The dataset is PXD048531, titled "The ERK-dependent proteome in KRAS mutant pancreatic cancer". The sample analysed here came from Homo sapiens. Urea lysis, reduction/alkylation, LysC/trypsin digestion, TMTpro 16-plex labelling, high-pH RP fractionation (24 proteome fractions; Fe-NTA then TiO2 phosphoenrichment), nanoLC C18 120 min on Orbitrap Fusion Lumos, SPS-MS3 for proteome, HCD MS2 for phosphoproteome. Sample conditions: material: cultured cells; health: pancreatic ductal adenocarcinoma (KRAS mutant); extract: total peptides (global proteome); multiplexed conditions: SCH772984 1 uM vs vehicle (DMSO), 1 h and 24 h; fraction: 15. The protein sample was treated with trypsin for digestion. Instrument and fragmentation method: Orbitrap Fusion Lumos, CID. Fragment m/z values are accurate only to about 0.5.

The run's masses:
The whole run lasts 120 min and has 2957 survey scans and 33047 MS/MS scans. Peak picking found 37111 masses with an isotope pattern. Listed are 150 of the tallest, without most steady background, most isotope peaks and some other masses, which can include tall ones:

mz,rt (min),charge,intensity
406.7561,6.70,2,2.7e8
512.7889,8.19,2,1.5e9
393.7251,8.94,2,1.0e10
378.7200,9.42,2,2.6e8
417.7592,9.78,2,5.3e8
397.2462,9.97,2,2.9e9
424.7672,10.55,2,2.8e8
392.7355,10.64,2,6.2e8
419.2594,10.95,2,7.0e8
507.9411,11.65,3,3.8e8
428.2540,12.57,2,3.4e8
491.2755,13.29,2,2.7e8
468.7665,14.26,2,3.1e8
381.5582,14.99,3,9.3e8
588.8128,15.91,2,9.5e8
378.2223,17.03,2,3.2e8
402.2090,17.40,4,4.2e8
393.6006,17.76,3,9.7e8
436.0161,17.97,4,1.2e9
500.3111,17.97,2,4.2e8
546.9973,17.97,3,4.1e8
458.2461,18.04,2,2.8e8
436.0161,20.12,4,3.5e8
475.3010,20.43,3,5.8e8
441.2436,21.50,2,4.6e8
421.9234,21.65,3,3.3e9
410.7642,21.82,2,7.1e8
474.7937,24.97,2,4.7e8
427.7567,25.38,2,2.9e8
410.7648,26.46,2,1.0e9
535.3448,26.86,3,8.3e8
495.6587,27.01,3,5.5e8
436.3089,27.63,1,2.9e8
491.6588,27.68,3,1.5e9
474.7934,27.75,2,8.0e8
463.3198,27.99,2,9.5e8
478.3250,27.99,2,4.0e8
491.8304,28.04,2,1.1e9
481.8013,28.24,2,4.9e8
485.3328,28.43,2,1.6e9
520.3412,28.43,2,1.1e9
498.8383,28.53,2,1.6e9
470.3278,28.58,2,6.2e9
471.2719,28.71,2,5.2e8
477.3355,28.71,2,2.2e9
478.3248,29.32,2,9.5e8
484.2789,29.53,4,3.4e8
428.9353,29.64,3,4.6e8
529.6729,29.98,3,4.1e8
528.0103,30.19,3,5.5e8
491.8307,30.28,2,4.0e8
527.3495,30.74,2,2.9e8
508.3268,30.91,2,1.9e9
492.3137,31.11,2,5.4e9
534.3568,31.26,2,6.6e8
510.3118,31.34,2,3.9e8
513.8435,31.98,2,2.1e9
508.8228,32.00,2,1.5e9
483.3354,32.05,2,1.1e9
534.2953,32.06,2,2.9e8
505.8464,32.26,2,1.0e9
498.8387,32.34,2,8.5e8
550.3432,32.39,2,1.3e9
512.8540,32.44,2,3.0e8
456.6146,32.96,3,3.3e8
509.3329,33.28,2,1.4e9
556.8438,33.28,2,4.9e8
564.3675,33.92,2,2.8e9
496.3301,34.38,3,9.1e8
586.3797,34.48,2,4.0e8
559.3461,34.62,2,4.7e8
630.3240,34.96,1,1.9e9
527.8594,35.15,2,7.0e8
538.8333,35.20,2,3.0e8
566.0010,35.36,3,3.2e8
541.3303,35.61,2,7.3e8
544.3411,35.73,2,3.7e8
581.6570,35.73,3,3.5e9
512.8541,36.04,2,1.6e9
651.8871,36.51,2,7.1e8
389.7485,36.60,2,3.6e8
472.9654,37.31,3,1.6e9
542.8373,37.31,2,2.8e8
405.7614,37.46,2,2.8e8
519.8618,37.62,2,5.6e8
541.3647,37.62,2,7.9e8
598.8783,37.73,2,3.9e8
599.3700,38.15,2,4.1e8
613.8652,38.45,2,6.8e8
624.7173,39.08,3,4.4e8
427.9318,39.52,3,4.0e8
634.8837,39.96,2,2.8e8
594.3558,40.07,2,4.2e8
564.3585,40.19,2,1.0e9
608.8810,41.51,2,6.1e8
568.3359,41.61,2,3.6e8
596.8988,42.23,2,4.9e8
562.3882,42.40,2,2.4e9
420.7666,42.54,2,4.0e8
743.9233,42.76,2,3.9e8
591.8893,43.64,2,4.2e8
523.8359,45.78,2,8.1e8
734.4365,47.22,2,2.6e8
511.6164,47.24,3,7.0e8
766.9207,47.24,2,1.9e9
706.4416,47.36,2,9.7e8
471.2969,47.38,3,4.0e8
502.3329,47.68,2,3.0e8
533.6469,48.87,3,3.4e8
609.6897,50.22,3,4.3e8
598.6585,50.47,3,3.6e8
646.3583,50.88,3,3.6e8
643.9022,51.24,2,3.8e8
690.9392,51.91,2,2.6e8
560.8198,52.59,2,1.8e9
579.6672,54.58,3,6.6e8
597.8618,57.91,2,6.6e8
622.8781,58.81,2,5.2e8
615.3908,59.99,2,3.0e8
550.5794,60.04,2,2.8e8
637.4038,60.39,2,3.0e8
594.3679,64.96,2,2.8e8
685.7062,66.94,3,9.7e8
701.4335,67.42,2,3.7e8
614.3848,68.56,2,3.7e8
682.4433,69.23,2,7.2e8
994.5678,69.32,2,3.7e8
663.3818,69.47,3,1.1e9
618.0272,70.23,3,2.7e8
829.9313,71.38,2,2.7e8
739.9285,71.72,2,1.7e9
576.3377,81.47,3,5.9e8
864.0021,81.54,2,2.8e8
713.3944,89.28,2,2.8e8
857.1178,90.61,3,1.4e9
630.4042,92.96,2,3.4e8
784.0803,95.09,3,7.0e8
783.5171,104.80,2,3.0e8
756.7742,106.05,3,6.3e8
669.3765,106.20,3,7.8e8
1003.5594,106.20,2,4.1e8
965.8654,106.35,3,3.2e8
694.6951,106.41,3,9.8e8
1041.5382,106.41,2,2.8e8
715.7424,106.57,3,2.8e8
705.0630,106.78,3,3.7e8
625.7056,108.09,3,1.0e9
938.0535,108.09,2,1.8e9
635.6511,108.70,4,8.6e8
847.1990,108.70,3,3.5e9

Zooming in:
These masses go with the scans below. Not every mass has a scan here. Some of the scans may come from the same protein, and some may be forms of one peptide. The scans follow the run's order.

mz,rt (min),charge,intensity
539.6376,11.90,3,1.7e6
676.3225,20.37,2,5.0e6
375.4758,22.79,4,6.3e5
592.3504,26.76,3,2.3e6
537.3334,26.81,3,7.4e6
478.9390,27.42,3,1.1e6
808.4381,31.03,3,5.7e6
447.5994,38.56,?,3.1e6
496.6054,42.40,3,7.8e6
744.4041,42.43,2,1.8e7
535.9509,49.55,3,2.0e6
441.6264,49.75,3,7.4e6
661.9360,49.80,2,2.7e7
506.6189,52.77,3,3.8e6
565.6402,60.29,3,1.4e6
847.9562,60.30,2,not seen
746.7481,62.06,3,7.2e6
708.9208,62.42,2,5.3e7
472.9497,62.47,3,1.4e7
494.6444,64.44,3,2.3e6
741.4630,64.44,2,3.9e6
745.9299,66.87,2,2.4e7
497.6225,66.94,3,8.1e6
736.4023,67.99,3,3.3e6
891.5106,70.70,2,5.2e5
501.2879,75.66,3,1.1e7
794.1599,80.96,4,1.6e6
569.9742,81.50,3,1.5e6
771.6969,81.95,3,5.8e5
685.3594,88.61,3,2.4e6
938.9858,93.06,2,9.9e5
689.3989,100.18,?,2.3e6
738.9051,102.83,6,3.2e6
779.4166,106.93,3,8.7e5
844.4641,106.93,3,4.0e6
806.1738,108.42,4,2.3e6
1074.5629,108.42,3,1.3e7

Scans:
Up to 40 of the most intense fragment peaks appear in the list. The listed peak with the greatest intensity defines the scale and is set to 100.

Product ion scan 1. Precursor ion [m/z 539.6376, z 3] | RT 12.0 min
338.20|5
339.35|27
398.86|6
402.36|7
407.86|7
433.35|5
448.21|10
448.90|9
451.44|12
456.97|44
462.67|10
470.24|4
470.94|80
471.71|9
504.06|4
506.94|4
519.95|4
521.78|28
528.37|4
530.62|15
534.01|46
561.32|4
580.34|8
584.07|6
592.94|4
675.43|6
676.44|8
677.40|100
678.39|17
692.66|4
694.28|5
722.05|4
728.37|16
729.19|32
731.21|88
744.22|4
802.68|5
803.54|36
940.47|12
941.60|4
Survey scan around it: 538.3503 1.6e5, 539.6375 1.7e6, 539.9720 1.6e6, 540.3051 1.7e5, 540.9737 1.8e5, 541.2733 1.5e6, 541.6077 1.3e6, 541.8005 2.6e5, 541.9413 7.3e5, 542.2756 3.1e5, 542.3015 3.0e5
Peptide call: (tmtpro)-QQNQHPEK(tmtpro)
Estimated confidence: confident, 99%
Peak assignments: {"y_3²⁺": 339.35, "y_4-H2O²⁺": 398.86, "b_4²⁺": 402.36, "y_4²⁺": 407.86, "y_1": 451.44, "b_5²⁺": 470.94, "p-H2O³⁺": 534.01, "b_2": 561.32, "y_2": 580.34, "y_7²⁺": 592.94, "b_3": 675.43, "y_3": 677.40, "y_3 iso1": 678.39, "b_4": 803.54, "b_5": 940.47, "b_5 iso1": 941.60}

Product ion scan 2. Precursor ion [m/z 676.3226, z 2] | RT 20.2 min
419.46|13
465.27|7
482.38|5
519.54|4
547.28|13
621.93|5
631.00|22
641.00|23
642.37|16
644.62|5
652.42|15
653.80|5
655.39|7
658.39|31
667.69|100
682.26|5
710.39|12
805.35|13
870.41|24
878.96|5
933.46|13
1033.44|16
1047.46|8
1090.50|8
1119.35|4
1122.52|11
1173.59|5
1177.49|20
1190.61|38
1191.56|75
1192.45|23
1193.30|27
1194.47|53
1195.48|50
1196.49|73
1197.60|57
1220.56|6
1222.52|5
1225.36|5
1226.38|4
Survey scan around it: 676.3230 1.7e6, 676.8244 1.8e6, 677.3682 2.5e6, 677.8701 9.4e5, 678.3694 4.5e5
Peptide call: (tmtpro)-NQYC(cam)YGSR
Estimated confidence: confident, 99%
Peak assignments: {"b_1": 419.46, "y_4-NH3": 465.27, "y_4": 482.38, "b_2": 547.28, "y_5": 642.37, "p-H2O²⁺": 667.69, "a_3": 682.26, "b_3": 710.39, "y_6": 805.35, "b_4": 870.41, "y_7": 933.46, "b_5": 1033.44, "b_6": 1090.50, "b_7": 1177.49}

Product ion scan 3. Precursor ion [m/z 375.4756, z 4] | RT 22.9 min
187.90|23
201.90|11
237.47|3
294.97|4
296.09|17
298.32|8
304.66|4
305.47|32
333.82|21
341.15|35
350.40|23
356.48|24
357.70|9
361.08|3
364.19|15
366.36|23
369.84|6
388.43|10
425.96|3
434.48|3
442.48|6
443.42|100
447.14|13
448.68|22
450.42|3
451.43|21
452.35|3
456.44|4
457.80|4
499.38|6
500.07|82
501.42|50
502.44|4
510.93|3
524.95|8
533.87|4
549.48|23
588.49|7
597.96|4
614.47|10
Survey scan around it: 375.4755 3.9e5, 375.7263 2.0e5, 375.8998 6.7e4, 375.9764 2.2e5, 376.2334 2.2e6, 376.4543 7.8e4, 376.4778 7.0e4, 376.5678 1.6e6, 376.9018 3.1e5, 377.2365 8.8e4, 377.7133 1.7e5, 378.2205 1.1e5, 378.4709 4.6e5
Peptide call: (tmtpro)-PVIHC(cam)HK(tmtpro)
Estimated confidence: fairly confident, 95%
Peak assignments: {"b_1²⁺": 201.90, "y_4³⁺": 296.09, "y_5³⁺": 333.82, "b_6³⁺": 350.40, "y_4²⁺": 443.42, "y_1": 451.43, "y_1 iso1": 452.35, "b_5²⁺": 456.44, "y_5²⁺": 500.07, "b_2": 501.42, "b_2 iso1": 502.44, "b_6²⁺": 524.95, "y_6²⁺": 549.48, "y_2": 588.49, "b_3": 614.47}

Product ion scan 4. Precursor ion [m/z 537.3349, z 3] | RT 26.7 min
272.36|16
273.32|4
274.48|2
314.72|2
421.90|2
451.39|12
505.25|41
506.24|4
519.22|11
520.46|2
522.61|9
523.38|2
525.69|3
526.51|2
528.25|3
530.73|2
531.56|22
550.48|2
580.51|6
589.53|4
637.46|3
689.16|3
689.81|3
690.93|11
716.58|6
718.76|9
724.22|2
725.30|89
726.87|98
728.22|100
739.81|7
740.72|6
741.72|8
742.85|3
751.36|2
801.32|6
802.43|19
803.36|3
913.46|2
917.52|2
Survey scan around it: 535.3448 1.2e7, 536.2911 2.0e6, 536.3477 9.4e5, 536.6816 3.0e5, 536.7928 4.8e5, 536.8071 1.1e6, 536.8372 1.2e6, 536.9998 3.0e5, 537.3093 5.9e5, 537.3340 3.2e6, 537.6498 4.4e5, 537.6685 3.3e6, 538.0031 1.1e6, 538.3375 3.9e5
Peptide call: (tmtpro)-SRPLTNSVK(tmtpro)
Estimated confidence: fairly confident, 90%
Peak assignments: {"y_1": 451.39, "b_7-NH3²⁺ or y_7-H2O²⁺": 522.61, "b_8²⁺": 580.51, "y_3": 637.46, "y_4": 751.36}

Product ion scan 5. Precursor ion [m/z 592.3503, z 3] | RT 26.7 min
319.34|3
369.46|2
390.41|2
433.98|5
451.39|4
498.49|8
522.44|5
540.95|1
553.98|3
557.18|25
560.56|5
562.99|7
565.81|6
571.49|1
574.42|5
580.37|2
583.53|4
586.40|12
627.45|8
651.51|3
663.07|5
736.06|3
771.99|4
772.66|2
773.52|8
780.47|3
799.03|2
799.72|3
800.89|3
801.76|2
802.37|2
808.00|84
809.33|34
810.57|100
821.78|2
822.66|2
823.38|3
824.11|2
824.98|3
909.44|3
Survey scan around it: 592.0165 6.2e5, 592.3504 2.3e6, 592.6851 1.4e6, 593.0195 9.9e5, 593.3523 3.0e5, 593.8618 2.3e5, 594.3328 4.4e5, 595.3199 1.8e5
Peptide call: (tmtpro)-K(tmtpro)EEEEAK(tmtpro)
Estimated confidence: fairly confident, 90%
Peak assignments: {"y_1": 451.39, "y_2": 522.44, "b_4²⁺": 562.99, "p-H2O³⁺": 586.40, "b_5²⁺": 627.45, "y_3": 651.51, "b_6²⁺": 663.07, "y_4": 780.47, "y_5": 909.44}

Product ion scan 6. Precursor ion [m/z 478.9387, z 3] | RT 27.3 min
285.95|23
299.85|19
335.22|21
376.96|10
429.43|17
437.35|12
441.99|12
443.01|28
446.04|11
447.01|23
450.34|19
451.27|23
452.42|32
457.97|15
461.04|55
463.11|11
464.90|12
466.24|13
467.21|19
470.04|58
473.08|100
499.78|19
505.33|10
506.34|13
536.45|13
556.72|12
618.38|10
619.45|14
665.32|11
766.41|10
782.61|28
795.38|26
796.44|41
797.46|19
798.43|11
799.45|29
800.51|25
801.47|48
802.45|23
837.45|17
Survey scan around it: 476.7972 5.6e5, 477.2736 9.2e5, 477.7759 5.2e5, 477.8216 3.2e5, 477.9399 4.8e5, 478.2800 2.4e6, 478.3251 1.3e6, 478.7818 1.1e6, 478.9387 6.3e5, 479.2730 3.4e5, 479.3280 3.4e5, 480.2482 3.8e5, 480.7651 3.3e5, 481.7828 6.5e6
Peptide call: (tmtpro)-HGVATEVVYR
Estimated confidence: confident, 99%
Peak assignments: {"b_3²⁺": 299.85, "b_4²⁺": 335.22, "b_5-H2O²⁺": 376.96, "y_3": 437.35, "b_6²⁺": 450.34, "p-H2O³⁺": 473.08, "b_7²⁺": 499.78, "y_4": 536.45, "y_5": 665.32, "y_6": 766.41, "y_7": 837.45}

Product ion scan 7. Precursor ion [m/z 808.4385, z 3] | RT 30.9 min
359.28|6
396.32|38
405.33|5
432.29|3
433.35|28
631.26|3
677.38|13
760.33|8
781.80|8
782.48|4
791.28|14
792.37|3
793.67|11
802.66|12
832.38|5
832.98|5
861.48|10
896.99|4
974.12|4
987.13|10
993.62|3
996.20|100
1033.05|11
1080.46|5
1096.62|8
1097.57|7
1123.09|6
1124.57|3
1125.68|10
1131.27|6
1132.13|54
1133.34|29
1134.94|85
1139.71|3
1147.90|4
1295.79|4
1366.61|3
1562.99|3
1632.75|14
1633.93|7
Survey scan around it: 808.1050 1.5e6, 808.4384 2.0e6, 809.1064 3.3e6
Peptide call: (tmtpro)-QPTETPVASQSSDK(tmtpro)PSR
Estimated confidence: confident, 99%
Peak assignments: {"y_3": 359.28, "y_4²⁺": 396.32, "a_1": 405.33, "b_1": 433.35, "b_3": 631.26, "b_4": 760.33, "y_12²⁺": 781.80, "y_4": 791.28, "y_4 iso1": 792.37, "p-H2O³⁺": 802.66, "y_13²⁺": 832.38, "b_5": 861.48, "y_14²⁺": 896.99, "y_16-H2O²⁺": 987.13, "y_6": 993.62, "y_16²⁺": 996.20, "b_14²⁺": 1033.05, "y_7": 1080.46, "y_9": 1295.79, "y_10": 1366.61, "y_12": 1562.99, "b_13": 1632.75, "b_13 iso1": 1633.93}

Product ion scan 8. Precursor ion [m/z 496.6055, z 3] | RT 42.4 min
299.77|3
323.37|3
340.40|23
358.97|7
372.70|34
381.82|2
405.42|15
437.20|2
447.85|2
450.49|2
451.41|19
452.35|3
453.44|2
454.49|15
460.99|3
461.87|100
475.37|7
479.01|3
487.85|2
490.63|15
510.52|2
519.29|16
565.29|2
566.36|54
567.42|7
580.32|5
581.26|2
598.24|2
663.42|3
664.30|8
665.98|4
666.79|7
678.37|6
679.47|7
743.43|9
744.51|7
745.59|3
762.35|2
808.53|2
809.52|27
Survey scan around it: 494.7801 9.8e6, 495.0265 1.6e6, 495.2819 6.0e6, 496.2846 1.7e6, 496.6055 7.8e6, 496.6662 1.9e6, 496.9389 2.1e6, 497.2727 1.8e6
Peptide call: (tmtpro)-DNSGMIDK(tmtpro)
Estimated confidence: fairly confident, 95%
Peak assignments: {"b_5²⁺": 405.42, "y_1": 451.41, "y_1 iso1": 452.35, "b_6²⁺": 461.87, "p-H2O³⁺": 490.63, "b_7²⁺": 519.29, "y_2": 566.36, "y_2 iso1": 567.42, "b_4": 678.37, "y_3": 679.47, "b_5": 809.52}

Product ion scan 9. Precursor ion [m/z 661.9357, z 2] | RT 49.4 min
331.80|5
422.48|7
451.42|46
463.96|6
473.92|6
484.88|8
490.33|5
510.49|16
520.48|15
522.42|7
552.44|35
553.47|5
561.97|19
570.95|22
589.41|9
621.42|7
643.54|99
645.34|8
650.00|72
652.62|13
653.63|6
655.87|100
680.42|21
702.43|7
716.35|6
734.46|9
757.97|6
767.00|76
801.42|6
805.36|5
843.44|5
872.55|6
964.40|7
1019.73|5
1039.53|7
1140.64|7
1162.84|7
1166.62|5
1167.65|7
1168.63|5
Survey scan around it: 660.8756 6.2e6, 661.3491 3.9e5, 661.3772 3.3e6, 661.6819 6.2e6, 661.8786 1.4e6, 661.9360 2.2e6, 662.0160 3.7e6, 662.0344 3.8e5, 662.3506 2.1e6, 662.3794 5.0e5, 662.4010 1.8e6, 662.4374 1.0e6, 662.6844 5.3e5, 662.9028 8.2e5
Peptide call: (tmtpro)-NAVIVAK(tmtpro)
Estimated confidence: fairly confident, 85%
Peak assignments: {"y_1": 451.42, "b_2": 490.33, "y_2": 522.42, "b_3": 589.41, "y_3": 621.42, "p-H2O²⁺": 652.62, "b_4": 702.43, "y_4": 734.46, "b_5": 801.42, "b_6": 872.55}

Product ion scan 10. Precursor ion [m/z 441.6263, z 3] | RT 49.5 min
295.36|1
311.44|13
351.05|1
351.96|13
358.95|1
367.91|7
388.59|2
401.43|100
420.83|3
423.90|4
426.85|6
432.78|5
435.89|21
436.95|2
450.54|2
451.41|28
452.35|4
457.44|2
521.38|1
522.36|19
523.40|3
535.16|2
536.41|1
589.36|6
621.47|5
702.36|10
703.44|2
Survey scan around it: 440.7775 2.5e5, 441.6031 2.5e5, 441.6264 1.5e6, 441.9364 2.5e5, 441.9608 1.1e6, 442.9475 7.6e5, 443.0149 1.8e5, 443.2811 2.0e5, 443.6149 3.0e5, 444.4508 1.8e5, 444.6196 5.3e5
The same neutral mass as scan 9, in a different charge state and at about the same time. The peaks in common include that scan's b_3, b_4, y_1, y_2 and y_3.
Peptide call: (tmtpro)-NAVIVAK(tmtpro)
Estimated confidence: fairly confident, 90%
Peak assignments: {"y_3²⁺": 311.44, "b_4²⁺": 351.96, "y_4²⁺": 367.91, "b_5²⁺": 401.43, "p-H2O³⁺": 435.89, "y_1": 451.41, "y_1 iso1": 452.35, "y_2": 522.36, "y_2 iso1": 523.40, "b_3": 589.36, "y_3": 621.47, "b_4": 702.36, "b_4 iso1": 703.44}

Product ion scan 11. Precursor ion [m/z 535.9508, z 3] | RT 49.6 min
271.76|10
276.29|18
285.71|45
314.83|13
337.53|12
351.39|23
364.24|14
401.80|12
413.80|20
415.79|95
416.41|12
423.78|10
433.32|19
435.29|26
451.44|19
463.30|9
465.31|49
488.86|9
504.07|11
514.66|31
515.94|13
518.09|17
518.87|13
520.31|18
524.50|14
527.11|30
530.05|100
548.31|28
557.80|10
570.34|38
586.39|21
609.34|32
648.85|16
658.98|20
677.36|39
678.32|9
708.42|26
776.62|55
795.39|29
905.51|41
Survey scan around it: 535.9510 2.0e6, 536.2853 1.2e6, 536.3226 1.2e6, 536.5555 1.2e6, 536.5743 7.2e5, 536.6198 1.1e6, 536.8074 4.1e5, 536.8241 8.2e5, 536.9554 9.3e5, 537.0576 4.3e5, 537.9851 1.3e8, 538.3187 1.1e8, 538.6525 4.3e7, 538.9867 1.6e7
Peptide call: (tmtpro)-QHMEVELPYR
Estimated confidence: confident, 99%
Peak assignments: {"b_2²⁺": 285.71, "b_3²⁺": 351.39, "b_4²⁺": 415.79, "b_1": 433.32, "y_3": 435.29, "b_5²⁺": 465.31, "y_4": 548.31, "b_2": 570.34, "b_7²⁺": 586.39, "y_5": 677.36, "y_5 iso1": 678.32, "y_7": 905.51}

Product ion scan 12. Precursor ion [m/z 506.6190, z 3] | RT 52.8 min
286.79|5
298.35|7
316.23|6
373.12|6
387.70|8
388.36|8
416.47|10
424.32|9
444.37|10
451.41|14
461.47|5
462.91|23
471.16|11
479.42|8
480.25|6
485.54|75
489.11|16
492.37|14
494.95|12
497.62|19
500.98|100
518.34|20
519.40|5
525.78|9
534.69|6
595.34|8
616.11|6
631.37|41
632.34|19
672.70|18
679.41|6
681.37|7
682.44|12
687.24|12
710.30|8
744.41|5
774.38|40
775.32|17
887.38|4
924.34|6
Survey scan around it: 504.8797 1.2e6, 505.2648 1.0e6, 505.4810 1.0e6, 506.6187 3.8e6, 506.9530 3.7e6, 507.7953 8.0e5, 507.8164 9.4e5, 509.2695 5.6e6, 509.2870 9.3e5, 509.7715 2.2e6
Peptide call: (tmtpro)-VNILSDM(ox)HLR
Estimated confidence: confident, 99%
Peak assignments: {"y_4²⁺": 286.79, "y_6²⁺": 387.70, "b_5²⁺": 416.47, "y_7²⁺": 444.37, "b_2": 518.34, "b_2 iso1": 519.40, "b_8²⁺": 616.11, "b_3": 631.37, "b_3 iso1": 632.34, "b_9²⁺": 672.70, "y_5": 687.24, "b_4": 744.41, "y_6": 774.38, "y_6 iso1": 775.32, "y_7": 887.38}

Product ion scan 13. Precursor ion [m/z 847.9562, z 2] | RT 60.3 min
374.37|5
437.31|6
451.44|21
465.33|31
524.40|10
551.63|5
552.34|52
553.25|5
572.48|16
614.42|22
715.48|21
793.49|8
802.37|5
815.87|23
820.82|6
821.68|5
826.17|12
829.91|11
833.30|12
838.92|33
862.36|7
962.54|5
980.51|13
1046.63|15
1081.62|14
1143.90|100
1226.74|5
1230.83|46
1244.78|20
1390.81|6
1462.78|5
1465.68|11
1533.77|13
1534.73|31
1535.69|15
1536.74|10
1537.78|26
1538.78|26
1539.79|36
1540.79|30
Peptide call: (tmtpro)-C(cam)SPPSFTYK(tmtpro)
Estimated confidence: confident, 99%
Peak assignments: {"a_1": 437.31, "y_1": 451.44, "b_1": 465.33, "a_2": 524.40, "b_2": 552.34, "b_2 iso1": 553.25, "y_7²⁺": 572.48, "y_2": 614.42, "y_3": 715.48, "p-H2O²⁺": 838.92, "b_6-H2O": 962.54, "b_6": 980.51, "y_6": 1046.63, "b_7": 1081.62, "y_7": 1143.90, "b_8-H2O": 1226.74, "y_8": 1230.83, "b_8": 1244.78}

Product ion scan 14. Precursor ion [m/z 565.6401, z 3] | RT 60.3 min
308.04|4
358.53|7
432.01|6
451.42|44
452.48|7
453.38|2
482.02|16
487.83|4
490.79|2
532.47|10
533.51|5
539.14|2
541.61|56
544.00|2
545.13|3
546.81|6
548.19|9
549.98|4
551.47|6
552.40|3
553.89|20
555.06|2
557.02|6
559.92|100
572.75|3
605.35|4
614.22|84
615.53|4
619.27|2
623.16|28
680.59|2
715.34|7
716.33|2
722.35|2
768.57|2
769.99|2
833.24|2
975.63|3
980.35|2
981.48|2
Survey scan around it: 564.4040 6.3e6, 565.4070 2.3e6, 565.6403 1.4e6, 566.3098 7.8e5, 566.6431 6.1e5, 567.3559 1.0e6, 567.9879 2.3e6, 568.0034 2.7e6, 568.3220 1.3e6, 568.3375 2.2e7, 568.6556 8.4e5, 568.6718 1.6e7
Same neutral mass as scan 13, in a different charge state and at about the same time. Shared peaks include that scan's b_6, y_1, y_2 and y_3.
Peptide call: (tmtpro)-C(cam)SPPSFTYK(tmtpro)
Estimated confidence: confident, 99%
Peak assignments: {"y_4²⁺": 432.01, "y_1": 451.42, "y_1 iso1": 452.48, "b_6-H2O²⁺": 482.02, "b_6²⁺": 490.79, "b_7-H2O²⁺": 532.47, "b_7²⁺": 541.61, "p-H2O³⁺": 559.92, "y_2": 614.22, "b_8²⁺": 623.16, "y_3": 715.34, "y_3 iso1": 716.33, "b_5": 833.24, "b_6": 980.35}

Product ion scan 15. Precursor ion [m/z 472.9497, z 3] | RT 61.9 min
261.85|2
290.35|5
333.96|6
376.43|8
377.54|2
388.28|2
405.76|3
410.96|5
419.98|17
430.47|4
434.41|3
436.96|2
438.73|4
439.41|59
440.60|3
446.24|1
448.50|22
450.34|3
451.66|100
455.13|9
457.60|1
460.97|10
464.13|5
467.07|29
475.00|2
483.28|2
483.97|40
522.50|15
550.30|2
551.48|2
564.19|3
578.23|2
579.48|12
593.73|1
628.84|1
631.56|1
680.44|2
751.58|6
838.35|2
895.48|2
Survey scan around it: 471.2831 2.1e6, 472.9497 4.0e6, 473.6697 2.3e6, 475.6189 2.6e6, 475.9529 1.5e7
Peptide call: (tmtpro)-FLDASGAK(tmtpro)
Estimated confidence: confident, 99%
Peak assignments: {"y_3²⁺": 290.35, "y_4²⁺": 333.96, "b_4²⁺": 376.43, "b_5-H2O²⁺": 410.96, "b_5²⁺": 419.98, "y_1-NH3": 434.41, "b_6-H2O²⁺": 439.41, "b_6²⁺": 448.50, "y_1": 451.66, "p-H2O³⁺": 467.07, "y_2": 522.50, "y_3": 579.48, "b_3": 680.44, "b_4": 751.58, "b_6": 895.48}

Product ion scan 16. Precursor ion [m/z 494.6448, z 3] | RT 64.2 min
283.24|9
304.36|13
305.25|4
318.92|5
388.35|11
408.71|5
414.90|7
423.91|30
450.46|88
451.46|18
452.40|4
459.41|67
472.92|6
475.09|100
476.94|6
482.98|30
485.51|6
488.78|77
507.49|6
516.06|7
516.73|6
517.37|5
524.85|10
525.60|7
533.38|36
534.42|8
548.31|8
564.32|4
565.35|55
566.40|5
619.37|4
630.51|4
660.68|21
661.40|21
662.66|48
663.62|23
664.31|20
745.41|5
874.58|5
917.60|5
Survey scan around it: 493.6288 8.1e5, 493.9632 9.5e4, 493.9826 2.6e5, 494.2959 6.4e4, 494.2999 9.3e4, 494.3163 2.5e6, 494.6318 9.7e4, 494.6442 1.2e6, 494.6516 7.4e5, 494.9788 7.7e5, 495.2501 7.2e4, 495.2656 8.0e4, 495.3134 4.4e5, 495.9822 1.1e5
Peptide call: (tmtpro)-VLLDTANK(tmtpro)
Estimated confidence: confident, 99%
Peak assignments: {"y_2²⁺": 283.24, "y_3²⁺": 318.92, "b_5-H2O²⁺": 414.90, "b_5²⁺": 423.91, "b_6-H2O²⁺": 450.46, "b_6²⁺": 459.41, "y_6²⁺": 482.98, "p-H2O³⁺": 488.78, "b_7-H2O²⁺": 507.49, "b_2": 517.37, "y_2-NH3": 548.31, "y_2": 565.35, "y_2 iso1": 566.40, "y_3-NH3": 619.37, "b_3": 630.51, "b_4": 745.41, "b_6": 917.60}

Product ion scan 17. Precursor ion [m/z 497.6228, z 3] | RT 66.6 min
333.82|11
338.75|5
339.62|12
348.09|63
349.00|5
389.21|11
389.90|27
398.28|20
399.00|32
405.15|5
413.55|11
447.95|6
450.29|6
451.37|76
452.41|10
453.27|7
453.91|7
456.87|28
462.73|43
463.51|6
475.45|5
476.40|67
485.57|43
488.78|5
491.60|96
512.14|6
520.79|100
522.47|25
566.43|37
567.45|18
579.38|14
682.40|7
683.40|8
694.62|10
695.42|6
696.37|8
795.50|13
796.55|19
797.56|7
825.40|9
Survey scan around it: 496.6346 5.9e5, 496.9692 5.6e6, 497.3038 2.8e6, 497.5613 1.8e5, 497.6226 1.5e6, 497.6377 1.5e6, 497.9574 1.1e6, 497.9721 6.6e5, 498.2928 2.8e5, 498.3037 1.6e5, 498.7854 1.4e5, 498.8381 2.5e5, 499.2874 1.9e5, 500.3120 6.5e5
Peptide call: (tmtpro)-FIMESGAK(tmtpro)
Estimated confidence: confident, 99%
Peak assignments: {"y_4²⁺": 333.82, "y_5²⁺": 398.28, "b_4²⁺": 413.55, "b_5-H2O²⁺": 447.95, "y_1": 451.37, "b_5²⁺": 456.87, "b_6-H2O²⁺": 476.40, "b_6²⁺": 485.57, "p-H2O³⁺": 491.60, "b_7²⁺ or y_7²⁺": 520.79, "y_2": 522.47, "y_3": 579.38, "b_3": 696.37, "y_5": 795.50, "b_4": 825.40}

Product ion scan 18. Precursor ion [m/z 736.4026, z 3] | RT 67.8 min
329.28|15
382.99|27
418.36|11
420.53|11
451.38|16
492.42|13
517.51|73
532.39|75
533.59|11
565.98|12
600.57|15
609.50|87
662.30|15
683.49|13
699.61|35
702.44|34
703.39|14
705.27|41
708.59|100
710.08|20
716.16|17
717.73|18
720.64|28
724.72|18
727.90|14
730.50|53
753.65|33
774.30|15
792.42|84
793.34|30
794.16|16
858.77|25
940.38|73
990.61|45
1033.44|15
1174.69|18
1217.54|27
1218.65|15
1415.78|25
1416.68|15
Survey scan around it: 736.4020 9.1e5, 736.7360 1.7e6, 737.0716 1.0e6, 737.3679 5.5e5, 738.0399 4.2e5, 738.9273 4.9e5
Peptide call: (tmtpro)-LNPYPTPSPPHPLYPGR
Estimated confidence: confident, 99%
Peak assignments: {"y_3": 329.28, "b_1": 418.36, "y_7²⁺": 420.53, "y_4": 492.42, "y_9²⁺": 517.51, "b_2": 532.39, "b_2 iso1": 533.59, "y_11-H2O²⁺": 600.57, "y_11²⁺": 609.50, "y_13-H2O²⁺": 699.61, "y_6": 702.44, "y_6 iso1": 703.39, "y_13²⁺": 708.59, "p-H2O³⁺": 730.50, "b_11²⁺": 753.65, "b_4": 792.42, "b_4 iso1": 793.34, "b_13²⁺": 858.77, "b_14²⁺": 940.38, "b_6": 990.61, "b_8": 1174.69, "y_11": 1217.54, "y_11 iso1": 1218.65, "y_13": 1415.78, "y_13 iso1": 1416.68}

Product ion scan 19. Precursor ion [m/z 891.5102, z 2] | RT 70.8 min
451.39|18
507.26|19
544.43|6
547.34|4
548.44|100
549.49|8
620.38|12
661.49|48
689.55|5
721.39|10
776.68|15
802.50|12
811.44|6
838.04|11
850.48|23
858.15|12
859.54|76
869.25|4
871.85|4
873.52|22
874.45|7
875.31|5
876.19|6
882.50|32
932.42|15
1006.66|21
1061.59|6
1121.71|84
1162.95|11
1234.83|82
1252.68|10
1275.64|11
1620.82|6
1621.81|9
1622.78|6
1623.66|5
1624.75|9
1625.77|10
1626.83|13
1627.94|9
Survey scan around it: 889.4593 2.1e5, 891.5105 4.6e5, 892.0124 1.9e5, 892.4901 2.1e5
Peptide call: (tmtpro)-SDITEGVDIPK(tmtpro)
Estimated confidence: confident, 99%
Peak assignments: {"y_1": 451.39, "b_2": 507.26, "y_2": 548.44, "y_2 iso1": 549.49, "b_3": 620.38, "y_3": 661.49, "b_4": 721.39, "y_4": 776.68, "b_5": 850.48, "p-H2O²⁺": 882.50, "y_6": 932.42, "b_7": 1006.66, "y_7": 1061.59, "b_8": 1121.71, "y_8": 1162.95, "b_9": 1234.83, "y_9": 1275.64}

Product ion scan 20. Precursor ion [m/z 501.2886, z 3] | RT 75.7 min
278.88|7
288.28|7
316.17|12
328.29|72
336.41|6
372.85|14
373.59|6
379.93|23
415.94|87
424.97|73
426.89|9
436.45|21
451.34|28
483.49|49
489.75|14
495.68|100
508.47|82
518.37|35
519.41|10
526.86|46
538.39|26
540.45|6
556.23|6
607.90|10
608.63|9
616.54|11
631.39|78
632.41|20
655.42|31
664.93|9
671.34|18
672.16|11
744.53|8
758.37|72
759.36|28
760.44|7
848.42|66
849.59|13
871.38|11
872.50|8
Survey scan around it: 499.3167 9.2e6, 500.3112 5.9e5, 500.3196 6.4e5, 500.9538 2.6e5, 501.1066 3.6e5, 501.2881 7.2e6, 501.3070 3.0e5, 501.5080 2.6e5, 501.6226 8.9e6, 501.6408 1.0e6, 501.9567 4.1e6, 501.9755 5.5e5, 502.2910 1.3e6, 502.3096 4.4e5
Compared with scan 12, the neutral mass is about 15.99 Da lighter. The peaks in common include scan 12's b_2, b_3 and b_4. Moved by the same mass, divided by the ion's charge: scan 12's b_8²⁺ to 607.90, y_4²⁺ to 278.88, y_5 to 671.34, y_6 to 758.37, y_6²⁺ to 379.93.
Peptide call: (tmtpro)-VNILSDMHLR
Estimated confidence: confident, 99%
Peak assignments: {"y_4²⁺": 278.88, "y_2": 288.28, "y_5²⁺": 336.41, "b_4²⁺": 372.85, "y_6²⁺": 379.93, "y_7²⁺": 436.45, "p-H2O³⁺": 495.68, "b_2": 518.37, "b_2 iso1": 519.41, "y_4-H2O": 538.39, "y_4": 556.23, "b_8²⁺": 607.90, "b_3": 631.39, "b_3 iso1": 632.41, "b_9-H2O²⁺": 655.42, "y_5": 671.34, "b_4": 744.53, "y_6": 758.37, "y_6 iso1": 759.36, "y_7": 871.38}

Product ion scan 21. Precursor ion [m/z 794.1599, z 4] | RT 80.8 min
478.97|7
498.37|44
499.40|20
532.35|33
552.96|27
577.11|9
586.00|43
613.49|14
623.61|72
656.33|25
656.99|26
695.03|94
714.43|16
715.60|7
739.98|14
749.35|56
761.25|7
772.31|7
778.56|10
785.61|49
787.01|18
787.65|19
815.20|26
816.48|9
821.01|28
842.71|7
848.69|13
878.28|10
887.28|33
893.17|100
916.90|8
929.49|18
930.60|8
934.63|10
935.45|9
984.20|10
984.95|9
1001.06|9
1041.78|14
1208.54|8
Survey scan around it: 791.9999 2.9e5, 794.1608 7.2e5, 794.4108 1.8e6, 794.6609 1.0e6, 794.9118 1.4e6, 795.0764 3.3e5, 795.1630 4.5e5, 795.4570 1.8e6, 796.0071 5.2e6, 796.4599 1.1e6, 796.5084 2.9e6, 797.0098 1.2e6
Peptide call: (tmtpro)-IQGSEHLYNDHGVIVDYNTTDPLIR
Estimated confidence: confident, 99%
Peak assignments: {"b_6²⁺": 478.97, "y_4": 498.37, "y_4 iso1": 499.40, "b_12³⁺": 552.96, "b_13³⁺": 586.00, "y_5": 613.49, "b_14³⁺": 623.61, "b_16³⁺": 695.03, "y_6": 714.43, "y_6 iso1": 715.60, "b_17³⁺": 749.35, "b_19³⁺": 821.01, "b_13²⁺": 878.28, "b_21³⁺": 893.17, "y_8": 929.49, "y_8 iso1": 930.60, "b_14²⁺": 934.63, "b_15²⁺": 984.20, "b_16²⁺": 1041.78}

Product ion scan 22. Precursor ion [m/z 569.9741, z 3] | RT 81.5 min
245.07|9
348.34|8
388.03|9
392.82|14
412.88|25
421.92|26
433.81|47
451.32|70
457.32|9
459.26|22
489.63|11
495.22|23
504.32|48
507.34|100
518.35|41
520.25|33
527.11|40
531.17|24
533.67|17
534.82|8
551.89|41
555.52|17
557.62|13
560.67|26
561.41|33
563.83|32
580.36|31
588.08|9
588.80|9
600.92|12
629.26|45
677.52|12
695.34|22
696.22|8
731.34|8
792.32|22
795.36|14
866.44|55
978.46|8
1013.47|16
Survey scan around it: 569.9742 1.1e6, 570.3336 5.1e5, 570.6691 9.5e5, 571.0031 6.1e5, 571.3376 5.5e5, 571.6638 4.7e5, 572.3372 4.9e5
Peptide call: (tmtpro)-FEDVAFDEK(tmtpro)
Estimated confidence: confident, 99%
Peak assignments: {"y_3²⁺": 348.34, "y_4-H2O²⁺": 412.88, "y_4²⁺": 421.92, "b_5²⁺": 433.81, "y_1": 451.32, "y_5²⁺": 457.32, "y_2": 580.36, "b_8²⁺ or y_8²⁺": 629.26, "y_3": 695.34, "y_3 iso1": 696.22, "b_4": 795.36, "b_5": 866.44, "b_6": 1013.47}

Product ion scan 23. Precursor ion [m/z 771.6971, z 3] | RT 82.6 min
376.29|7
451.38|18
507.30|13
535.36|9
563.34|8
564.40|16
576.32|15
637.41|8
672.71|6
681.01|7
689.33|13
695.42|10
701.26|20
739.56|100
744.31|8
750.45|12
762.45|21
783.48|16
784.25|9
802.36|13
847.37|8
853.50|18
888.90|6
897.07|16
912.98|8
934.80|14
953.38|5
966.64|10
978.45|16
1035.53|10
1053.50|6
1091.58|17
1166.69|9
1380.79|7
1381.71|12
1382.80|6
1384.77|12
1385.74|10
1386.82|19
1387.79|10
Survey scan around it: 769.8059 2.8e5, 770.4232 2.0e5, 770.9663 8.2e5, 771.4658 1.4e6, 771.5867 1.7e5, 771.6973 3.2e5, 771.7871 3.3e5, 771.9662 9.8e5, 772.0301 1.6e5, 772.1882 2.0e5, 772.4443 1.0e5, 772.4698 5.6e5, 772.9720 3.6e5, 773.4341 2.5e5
Peptide call: (tmtpro)-MAGNEYVGFSN(deam)ATFQSER
Estimated confidence: doubtful, 35%
Close rivals: (tmtpro)-MAGNEYVGFSNATFQ(deam)SER (doubtful, 20%)
Peak assignments, taking the likeliest candidate: {"b_2": 507.30, "b_7²⁺": 535.36, "b_3": 564.40, "b_9²⁺": 637.41, "y_12²⁺": 672.71, "b_10²⁺": 681.01, "b_14-H2O²⁺": 888.90}

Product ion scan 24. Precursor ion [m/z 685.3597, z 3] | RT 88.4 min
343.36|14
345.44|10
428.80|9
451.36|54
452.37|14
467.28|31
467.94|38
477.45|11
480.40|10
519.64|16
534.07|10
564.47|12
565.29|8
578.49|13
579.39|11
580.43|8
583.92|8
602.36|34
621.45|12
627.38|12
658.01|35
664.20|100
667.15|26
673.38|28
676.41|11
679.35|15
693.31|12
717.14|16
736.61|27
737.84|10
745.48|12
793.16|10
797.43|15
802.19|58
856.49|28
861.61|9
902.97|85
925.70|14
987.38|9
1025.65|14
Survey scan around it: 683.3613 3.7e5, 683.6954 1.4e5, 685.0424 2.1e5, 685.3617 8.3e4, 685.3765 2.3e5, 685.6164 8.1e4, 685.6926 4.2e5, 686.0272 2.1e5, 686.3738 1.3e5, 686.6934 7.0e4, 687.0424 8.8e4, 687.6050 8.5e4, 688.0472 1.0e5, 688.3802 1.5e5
Peptide call: (tmtpro)-M(ox)LQYC(cam)LQGLFHPAR
Estimated confidence: confident, 99%
Peak assignments: {"y_3": 343.36, "y_4": 480.40, "y_5": 627.38, "b_8²⁺": 658.01, "b_3-NH3": 676.41, "b_3": 693.31, "y_12²⁺": 745.48, "y_7": 797.43, "y_13²⁺": 802.19, "b_4 or b_11²⁺": 856.49, "y_8": 925.70}

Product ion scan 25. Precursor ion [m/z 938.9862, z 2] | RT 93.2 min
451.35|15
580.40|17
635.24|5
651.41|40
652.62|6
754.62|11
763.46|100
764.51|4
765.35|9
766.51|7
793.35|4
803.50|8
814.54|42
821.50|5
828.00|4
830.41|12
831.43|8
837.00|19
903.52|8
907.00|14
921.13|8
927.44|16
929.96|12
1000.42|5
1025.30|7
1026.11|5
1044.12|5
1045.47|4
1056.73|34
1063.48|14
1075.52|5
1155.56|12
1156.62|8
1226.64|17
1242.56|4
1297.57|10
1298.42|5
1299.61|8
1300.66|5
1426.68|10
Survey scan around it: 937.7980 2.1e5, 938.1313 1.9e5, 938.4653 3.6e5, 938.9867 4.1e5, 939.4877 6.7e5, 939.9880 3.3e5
Peptide call: FGFPEGSVELYAEK(tmtpro)
Estimated confidence: confident, 99%
Peak assignments: {"y_1": 451.35, "y_2": 580.40, "b_6": 635.24, "y_3": 651.41, "y_11-H2O²⁺": 754.62, "y_11²⁺": 763.46, "a_8": 793.35, "b_8-H2O": 803.50, "y_4": 814.54, "b_8": 821.50, "y_12-H2O²⁺": 828.00, "y_12²⁺": 837.00, "y_5": 927.44, "p-H2O²⁺": 929.96, "b_10-H2O": 1045.47, "y_6": 1056.73, "b_10": 1063.48, "y_7": 1155.56, "y_7 iso1": 1156.62, "b_11": 1226.64, "y_8": 1242.56, "b_12": 1297.57, "b_12 iso1": 1298.42, "y_9": 1299.61, "y_9 iso1": 1300.66, "b_13": 1426.68}

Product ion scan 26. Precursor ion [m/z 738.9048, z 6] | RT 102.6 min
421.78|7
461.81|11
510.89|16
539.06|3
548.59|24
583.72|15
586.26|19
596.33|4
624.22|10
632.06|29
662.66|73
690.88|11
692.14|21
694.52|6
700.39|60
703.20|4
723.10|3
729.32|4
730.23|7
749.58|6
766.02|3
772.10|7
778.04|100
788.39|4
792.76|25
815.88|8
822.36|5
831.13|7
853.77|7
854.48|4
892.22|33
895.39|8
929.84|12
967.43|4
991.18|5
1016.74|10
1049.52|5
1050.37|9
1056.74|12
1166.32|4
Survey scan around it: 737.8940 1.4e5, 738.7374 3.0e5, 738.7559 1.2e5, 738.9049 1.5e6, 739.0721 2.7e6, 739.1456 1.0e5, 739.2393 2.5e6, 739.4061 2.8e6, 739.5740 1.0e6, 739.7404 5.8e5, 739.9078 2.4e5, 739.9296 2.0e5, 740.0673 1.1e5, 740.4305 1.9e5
Peptide call: (tmtpro)-K(tmtpro)PGYHAPVALLNDIPQSTEQYDPFAEHRPPK(tmtpro)
Estimated confidence: fairly confident, 90%
Peak assignments: {"y_2": 548.59, "b_5²⁺": 596.33, "b_6²⁺": 632.06, "y_9²⁺": 692.14, "b_8²⁺": 730.23, "y_10²⁺": 749.58, "y_17³⁺": 778.04, "y_11²⁺": 831.13, "y_20³⁺": 892.22, "y_21³⁺": 929.84, "y_17²⁺": 1166.32}

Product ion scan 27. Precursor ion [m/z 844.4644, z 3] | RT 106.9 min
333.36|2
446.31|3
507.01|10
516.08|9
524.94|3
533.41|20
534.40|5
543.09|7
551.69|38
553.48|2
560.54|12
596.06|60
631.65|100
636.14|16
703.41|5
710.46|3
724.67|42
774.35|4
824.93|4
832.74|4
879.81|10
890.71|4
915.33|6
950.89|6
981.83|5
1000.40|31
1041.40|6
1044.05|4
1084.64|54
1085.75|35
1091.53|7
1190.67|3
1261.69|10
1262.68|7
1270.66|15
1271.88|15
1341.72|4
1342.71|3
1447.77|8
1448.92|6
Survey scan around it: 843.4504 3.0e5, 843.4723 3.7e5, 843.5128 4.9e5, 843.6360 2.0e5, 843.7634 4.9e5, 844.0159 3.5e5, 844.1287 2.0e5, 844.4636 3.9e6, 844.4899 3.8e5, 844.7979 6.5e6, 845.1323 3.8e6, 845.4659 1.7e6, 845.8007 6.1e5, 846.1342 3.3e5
Peptide call: (tmtpro)-LIDAETTAAAWPNVAAVSITGR
Estimated confidence: fairly confident, 90%
Peak assignments: {"y_3": 333.36, "y_4": 446.31, "y_5": 533.41, "y_5 iso1": 534.40, "y_11²⁺": 543.09, "b_8²⁺": 560.54, "b_9²⁺": 596.06, "b_10²⁺": 631.65, "y_12²⁺": 636.14, "y_7": 703.41, "b_11²⁺": 724.67, "y_8": 774.35, "b_14²⁺": 879.81, "b_17²⁺": 1000.40, "b_18²⁺": 1044.05, "y_11": 1084.64, "y_11 iso1": 1085.75, "b_9": 1190.67, "b_10": 1261.69, "b_10 iso1": 1262.68, "y_12": 1270.66, "y_13": 1341.72, "y_13 iso1": 1342.71, "b_11": 1447.77, "b_11 iso1": 1448.92}

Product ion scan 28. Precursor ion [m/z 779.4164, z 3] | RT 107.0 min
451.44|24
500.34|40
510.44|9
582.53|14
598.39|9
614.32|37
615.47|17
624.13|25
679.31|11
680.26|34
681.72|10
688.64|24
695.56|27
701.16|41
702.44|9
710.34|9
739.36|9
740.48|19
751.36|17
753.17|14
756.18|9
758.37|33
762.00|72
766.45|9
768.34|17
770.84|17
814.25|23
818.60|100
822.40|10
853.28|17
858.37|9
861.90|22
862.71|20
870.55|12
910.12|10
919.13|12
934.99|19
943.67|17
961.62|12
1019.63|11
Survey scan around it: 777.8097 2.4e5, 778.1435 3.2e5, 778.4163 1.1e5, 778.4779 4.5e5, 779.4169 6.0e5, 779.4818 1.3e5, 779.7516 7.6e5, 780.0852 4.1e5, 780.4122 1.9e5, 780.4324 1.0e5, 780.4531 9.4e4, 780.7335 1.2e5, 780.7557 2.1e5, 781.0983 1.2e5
Peptide call: (tmtpro)-GWFPVQQVEFISNPEVR
Estimated confidence: fairly confident, 90%
Peak assignments: {"y_4": 500.34, "y_5": 614.32, "y_5 iso1": 615.47, "b_8²⁺": 624.13, "b_9²⁺": 688.64, "b_3": 695.56, "y_6": 701.16, "b_10²⁺": 762.00, "y_7": 814.25, "b_11²⁺": 818.60, "b_12²⁺": 861.90, "b_13-H2O²⁺": 910.12, "b_13²⁺": 919.13, "y_8": 961.62, "b_6": 1019.63}

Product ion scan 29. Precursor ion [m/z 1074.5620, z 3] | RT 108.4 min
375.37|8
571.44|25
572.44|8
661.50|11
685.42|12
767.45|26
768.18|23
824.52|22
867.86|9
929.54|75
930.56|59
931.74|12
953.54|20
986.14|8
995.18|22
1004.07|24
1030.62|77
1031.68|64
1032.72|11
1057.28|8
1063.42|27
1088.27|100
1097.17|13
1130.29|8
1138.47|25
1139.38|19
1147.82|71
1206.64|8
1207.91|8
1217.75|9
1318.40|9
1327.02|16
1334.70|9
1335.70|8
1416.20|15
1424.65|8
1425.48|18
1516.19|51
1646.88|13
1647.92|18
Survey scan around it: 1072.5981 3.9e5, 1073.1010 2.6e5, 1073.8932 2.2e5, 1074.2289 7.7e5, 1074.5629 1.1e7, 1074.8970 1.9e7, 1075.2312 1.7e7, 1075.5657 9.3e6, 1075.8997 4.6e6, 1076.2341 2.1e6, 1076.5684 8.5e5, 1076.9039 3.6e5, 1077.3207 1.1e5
Peptide call: (tmtpro)-SGVISDTELQQALSNGTWTPFNPVTVR
Estimated confidence: fairly confident, 90%
Peak assignments: {"y_3": 375.37, "y_5": 571.44, "y_5 iso1": 572.44, "b_4": 661.50, "y_6": 685.42, "b_12²⁺": 767.45, "b_14²⁺": 867.86, "y_8": 929.54, "y_9": 1030.62, "y_9 iso1": 1031.68, "b_9": 1206.64, "b_10": 1334.70, "b_10 iso1": 1335.70, "y_26²⁺": 1416.20, "b_24²⁺": 1424.65, "b_13": 1646.88}

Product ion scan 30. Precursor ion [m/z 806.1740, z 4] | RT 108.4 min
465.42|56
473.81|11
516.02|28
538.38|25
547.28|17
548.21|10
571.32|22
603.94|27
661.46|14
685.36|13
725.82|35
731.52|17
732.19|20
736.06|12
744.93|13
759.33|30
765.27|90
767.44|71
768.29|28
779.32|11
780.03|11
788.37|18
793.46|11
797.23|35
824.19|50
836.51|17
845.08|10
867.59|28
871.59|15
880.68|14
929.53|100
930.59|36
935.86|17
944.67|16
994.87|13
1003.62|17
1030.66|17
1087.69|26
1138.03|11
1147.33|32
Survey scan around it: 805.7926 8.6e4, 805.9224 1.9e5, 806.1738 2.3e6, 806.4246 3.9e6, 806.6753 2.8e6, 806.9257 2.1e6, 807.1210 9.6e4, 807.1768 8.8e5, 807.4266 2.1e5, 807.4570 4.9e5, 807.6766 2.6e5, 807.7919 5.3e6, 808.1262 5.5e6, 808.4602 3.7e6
Same neutral mass as scan 29, in a different charge state and at about the same time. The peaks in common include that scan's b_4, b_12²⁺, b_14²⁺, y_5, y_6, y_8 and y_9.
Peptide call: (tmtpro)-SGVISDTELQQALSNGTWTPFNPVTVR
Estimated confidence: fairly confident, 90%
Peak assignments: {"y_8²⁺": 465.42, "y_9²⁺": 516.02, "y_5": 571.32, "b_4": 661.46, "y_6": 685.36, "y_13-H2O²⁺": 736.06, "y_13²⁺": 744.93, "b_12²⁺": 767.44, "y_14²⁺": 788.37, "b_13²⁺": 824.19, "y_15²⁺": 845.08, "b_14²⁺": 867.59, "y_16²⁺": 880.68, "y_8": 929.53, "y_8 iso1": 930.59, "y_17²⁺": 944.67, "b_17²⁺": 1003.62, "y_9": 1030.66, "b_18-H2O²⁺": 1087.69, "b_19²⁺": 1147.33}

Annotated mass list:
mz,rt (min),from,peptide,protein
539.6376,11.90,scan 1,(tmtpro)-QQNQHPEK(tmtpro),PCM1
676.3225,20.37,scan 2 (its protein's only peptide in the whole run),(tmtpro)-NQYC(cam)YGSR,FASTKD5 (rests on one peptide)
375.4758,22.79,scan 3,(tmtpro)-PVIHC(cam)HK(tmtpro),ABLIM1
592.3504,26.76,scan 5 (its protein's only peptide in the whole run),(tmtpro)-K(tmtpro)EEEEAK(tmtpro),NUDCD3 (or a close relative) (rests on one peptide)
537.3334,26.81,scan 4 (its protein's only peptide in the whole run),(tmtpro)-SRPLTNSVK(tmtpro),TTC19 (rests on one peptide)
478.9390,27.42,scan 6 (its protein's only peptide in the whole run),(tmtpro)-HGVATEVVYR,GZF1 (rests on one peptide)
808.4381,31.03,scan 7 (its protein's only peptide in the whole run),(tmtpro)-QPTETPVASQSSDK(tmtpro)PSR,CDCA3 (rests on one peptide)
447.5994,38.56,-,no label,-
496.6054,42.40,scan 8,(tmtpro)-DNSGMIDK(tmtpro),PDCD6
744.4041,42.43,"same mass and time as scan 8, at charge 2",(tmtpro)-DNSGMIDK(tmtpro),PDCD6
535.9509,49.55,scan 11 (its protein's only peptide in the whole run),(tmtpro)-QHMEVELPYR,SGPP1 (rests on one peptide)
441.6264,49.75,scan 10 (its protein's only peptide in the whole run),(tmtpro)-NAVIVAK(tmtpro),PRPSAP2 (or a close relative) (rests on one peptide)
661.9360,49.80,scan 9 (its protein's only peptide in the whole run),(tmtpro)-NAVIVAK(tmtpro),PRPSAP2 (or a close relative) (rests on one peptide)
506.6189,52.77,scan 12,(tmtpro)-VNILSDM(ox)HLR,FXR1
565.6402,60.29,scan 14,(tmtpro)-C(cam)SPPSFTYK(tmtpro),ITPRID2
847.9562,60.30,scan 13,(tmtpro)-C(cam)SPPSFTYK(tmtpro),ITPRID2
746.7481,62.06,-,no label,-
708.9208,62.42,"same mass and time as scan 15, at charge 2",(tmtpro)-FLDASGAK(tmtpro),BZW1
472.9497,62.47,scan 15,(tmtpro)-FLDASGAK(tmtpro),BZW1
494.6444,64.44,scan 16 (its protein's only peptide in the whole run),(tmtpro)-VLLDTANK(tmtpro),ASNS (rests on one peptide)
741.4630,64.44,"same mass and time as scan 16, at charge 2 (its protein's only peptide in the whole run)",(tmtpro)-VLLDTANK(tmtpro),ASNS (rests on one peptide)
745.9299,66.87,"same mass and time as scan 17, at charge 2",(tmtpro)-FIMESGAK(tmtpro),RPS3
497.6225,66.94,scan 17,(tmtpro)-FIMESGAK(tmtpro),RPS3
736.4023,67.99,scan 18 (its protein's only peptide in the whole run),(tmtpro)-LNPYPTPSPPHPLYPGR,TJAP1 (rests on one peptide)
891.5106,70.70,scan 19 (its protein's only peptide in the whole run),(tmtpro)-SDITEGVDIPK(tmtpro),INTS12 (rests on one peptide)
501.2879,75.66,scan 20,(tmtpro)-VNILSDMHLR,FXR1
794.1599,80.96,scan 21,(tmtpro)-IQGSEHLYNDHGVIVDYNTTDPLIR,TNS3
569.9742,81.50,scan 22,(tmtpro)-FEDVAFDEK(tmtpro),P4HB
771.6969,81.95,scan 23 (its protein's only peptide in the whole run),(tmtpro)-MAGNEYVGFSN(deam)ATFQSER (only a guess),"GLS, if the peptide is right (rests on one peptide)"
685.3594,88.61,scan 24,(tmtpro)-M(ox)LQYC(cam)LQGLFHPAR,SF3B1
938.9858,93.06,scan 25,FGFPEGSVELYAEK(tmtpro),RPS3
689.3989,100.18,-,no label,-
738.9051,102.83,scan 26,(tmtpro)-K(tmtpro)PGYHAPVALLNDIPQSTEQYDPFAEHRPPK(tmtpro),SF3B1
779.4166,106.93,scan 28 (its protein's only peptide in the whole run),(tmtpro)-GWFPVQQVEFISNPEVR,ARHGEF5 (rests on one peptide)
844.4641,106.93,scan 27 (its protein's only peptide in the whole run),(tmtpro)-LIDAETTAAAWPNVAAVSITGR,TKFC (rests on one peptide)
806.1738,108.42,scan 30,(tmtpro)-SGVISDTELQQALSNGTWTPFNPVTVR,PDCD6
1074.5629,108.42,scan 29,(tmtpro)-SGVISDTELQQALSNGTWTPFNPVTVR,PDCD6

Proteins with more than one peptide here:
- Scans 8, 29 and 30: 2 peptides of Programmed cell death protein 6 (PDCD6, O75340). These scans cover residues 40-66 and 105-112 of its 191 residues.
- Scans 17 and 25: 2 peptides of Small ribosomal subunit protein uS3 (RPS3, P23396). These scans cover residues 77-90 and 125-132 of its 243 residues.
- Scans 24 and 26: 2 peptides of Splicing factor 3B subunit 1 (SF3B1, O75533). These scans cover residues 81-111 and 1246-1259 of its 1304 residues.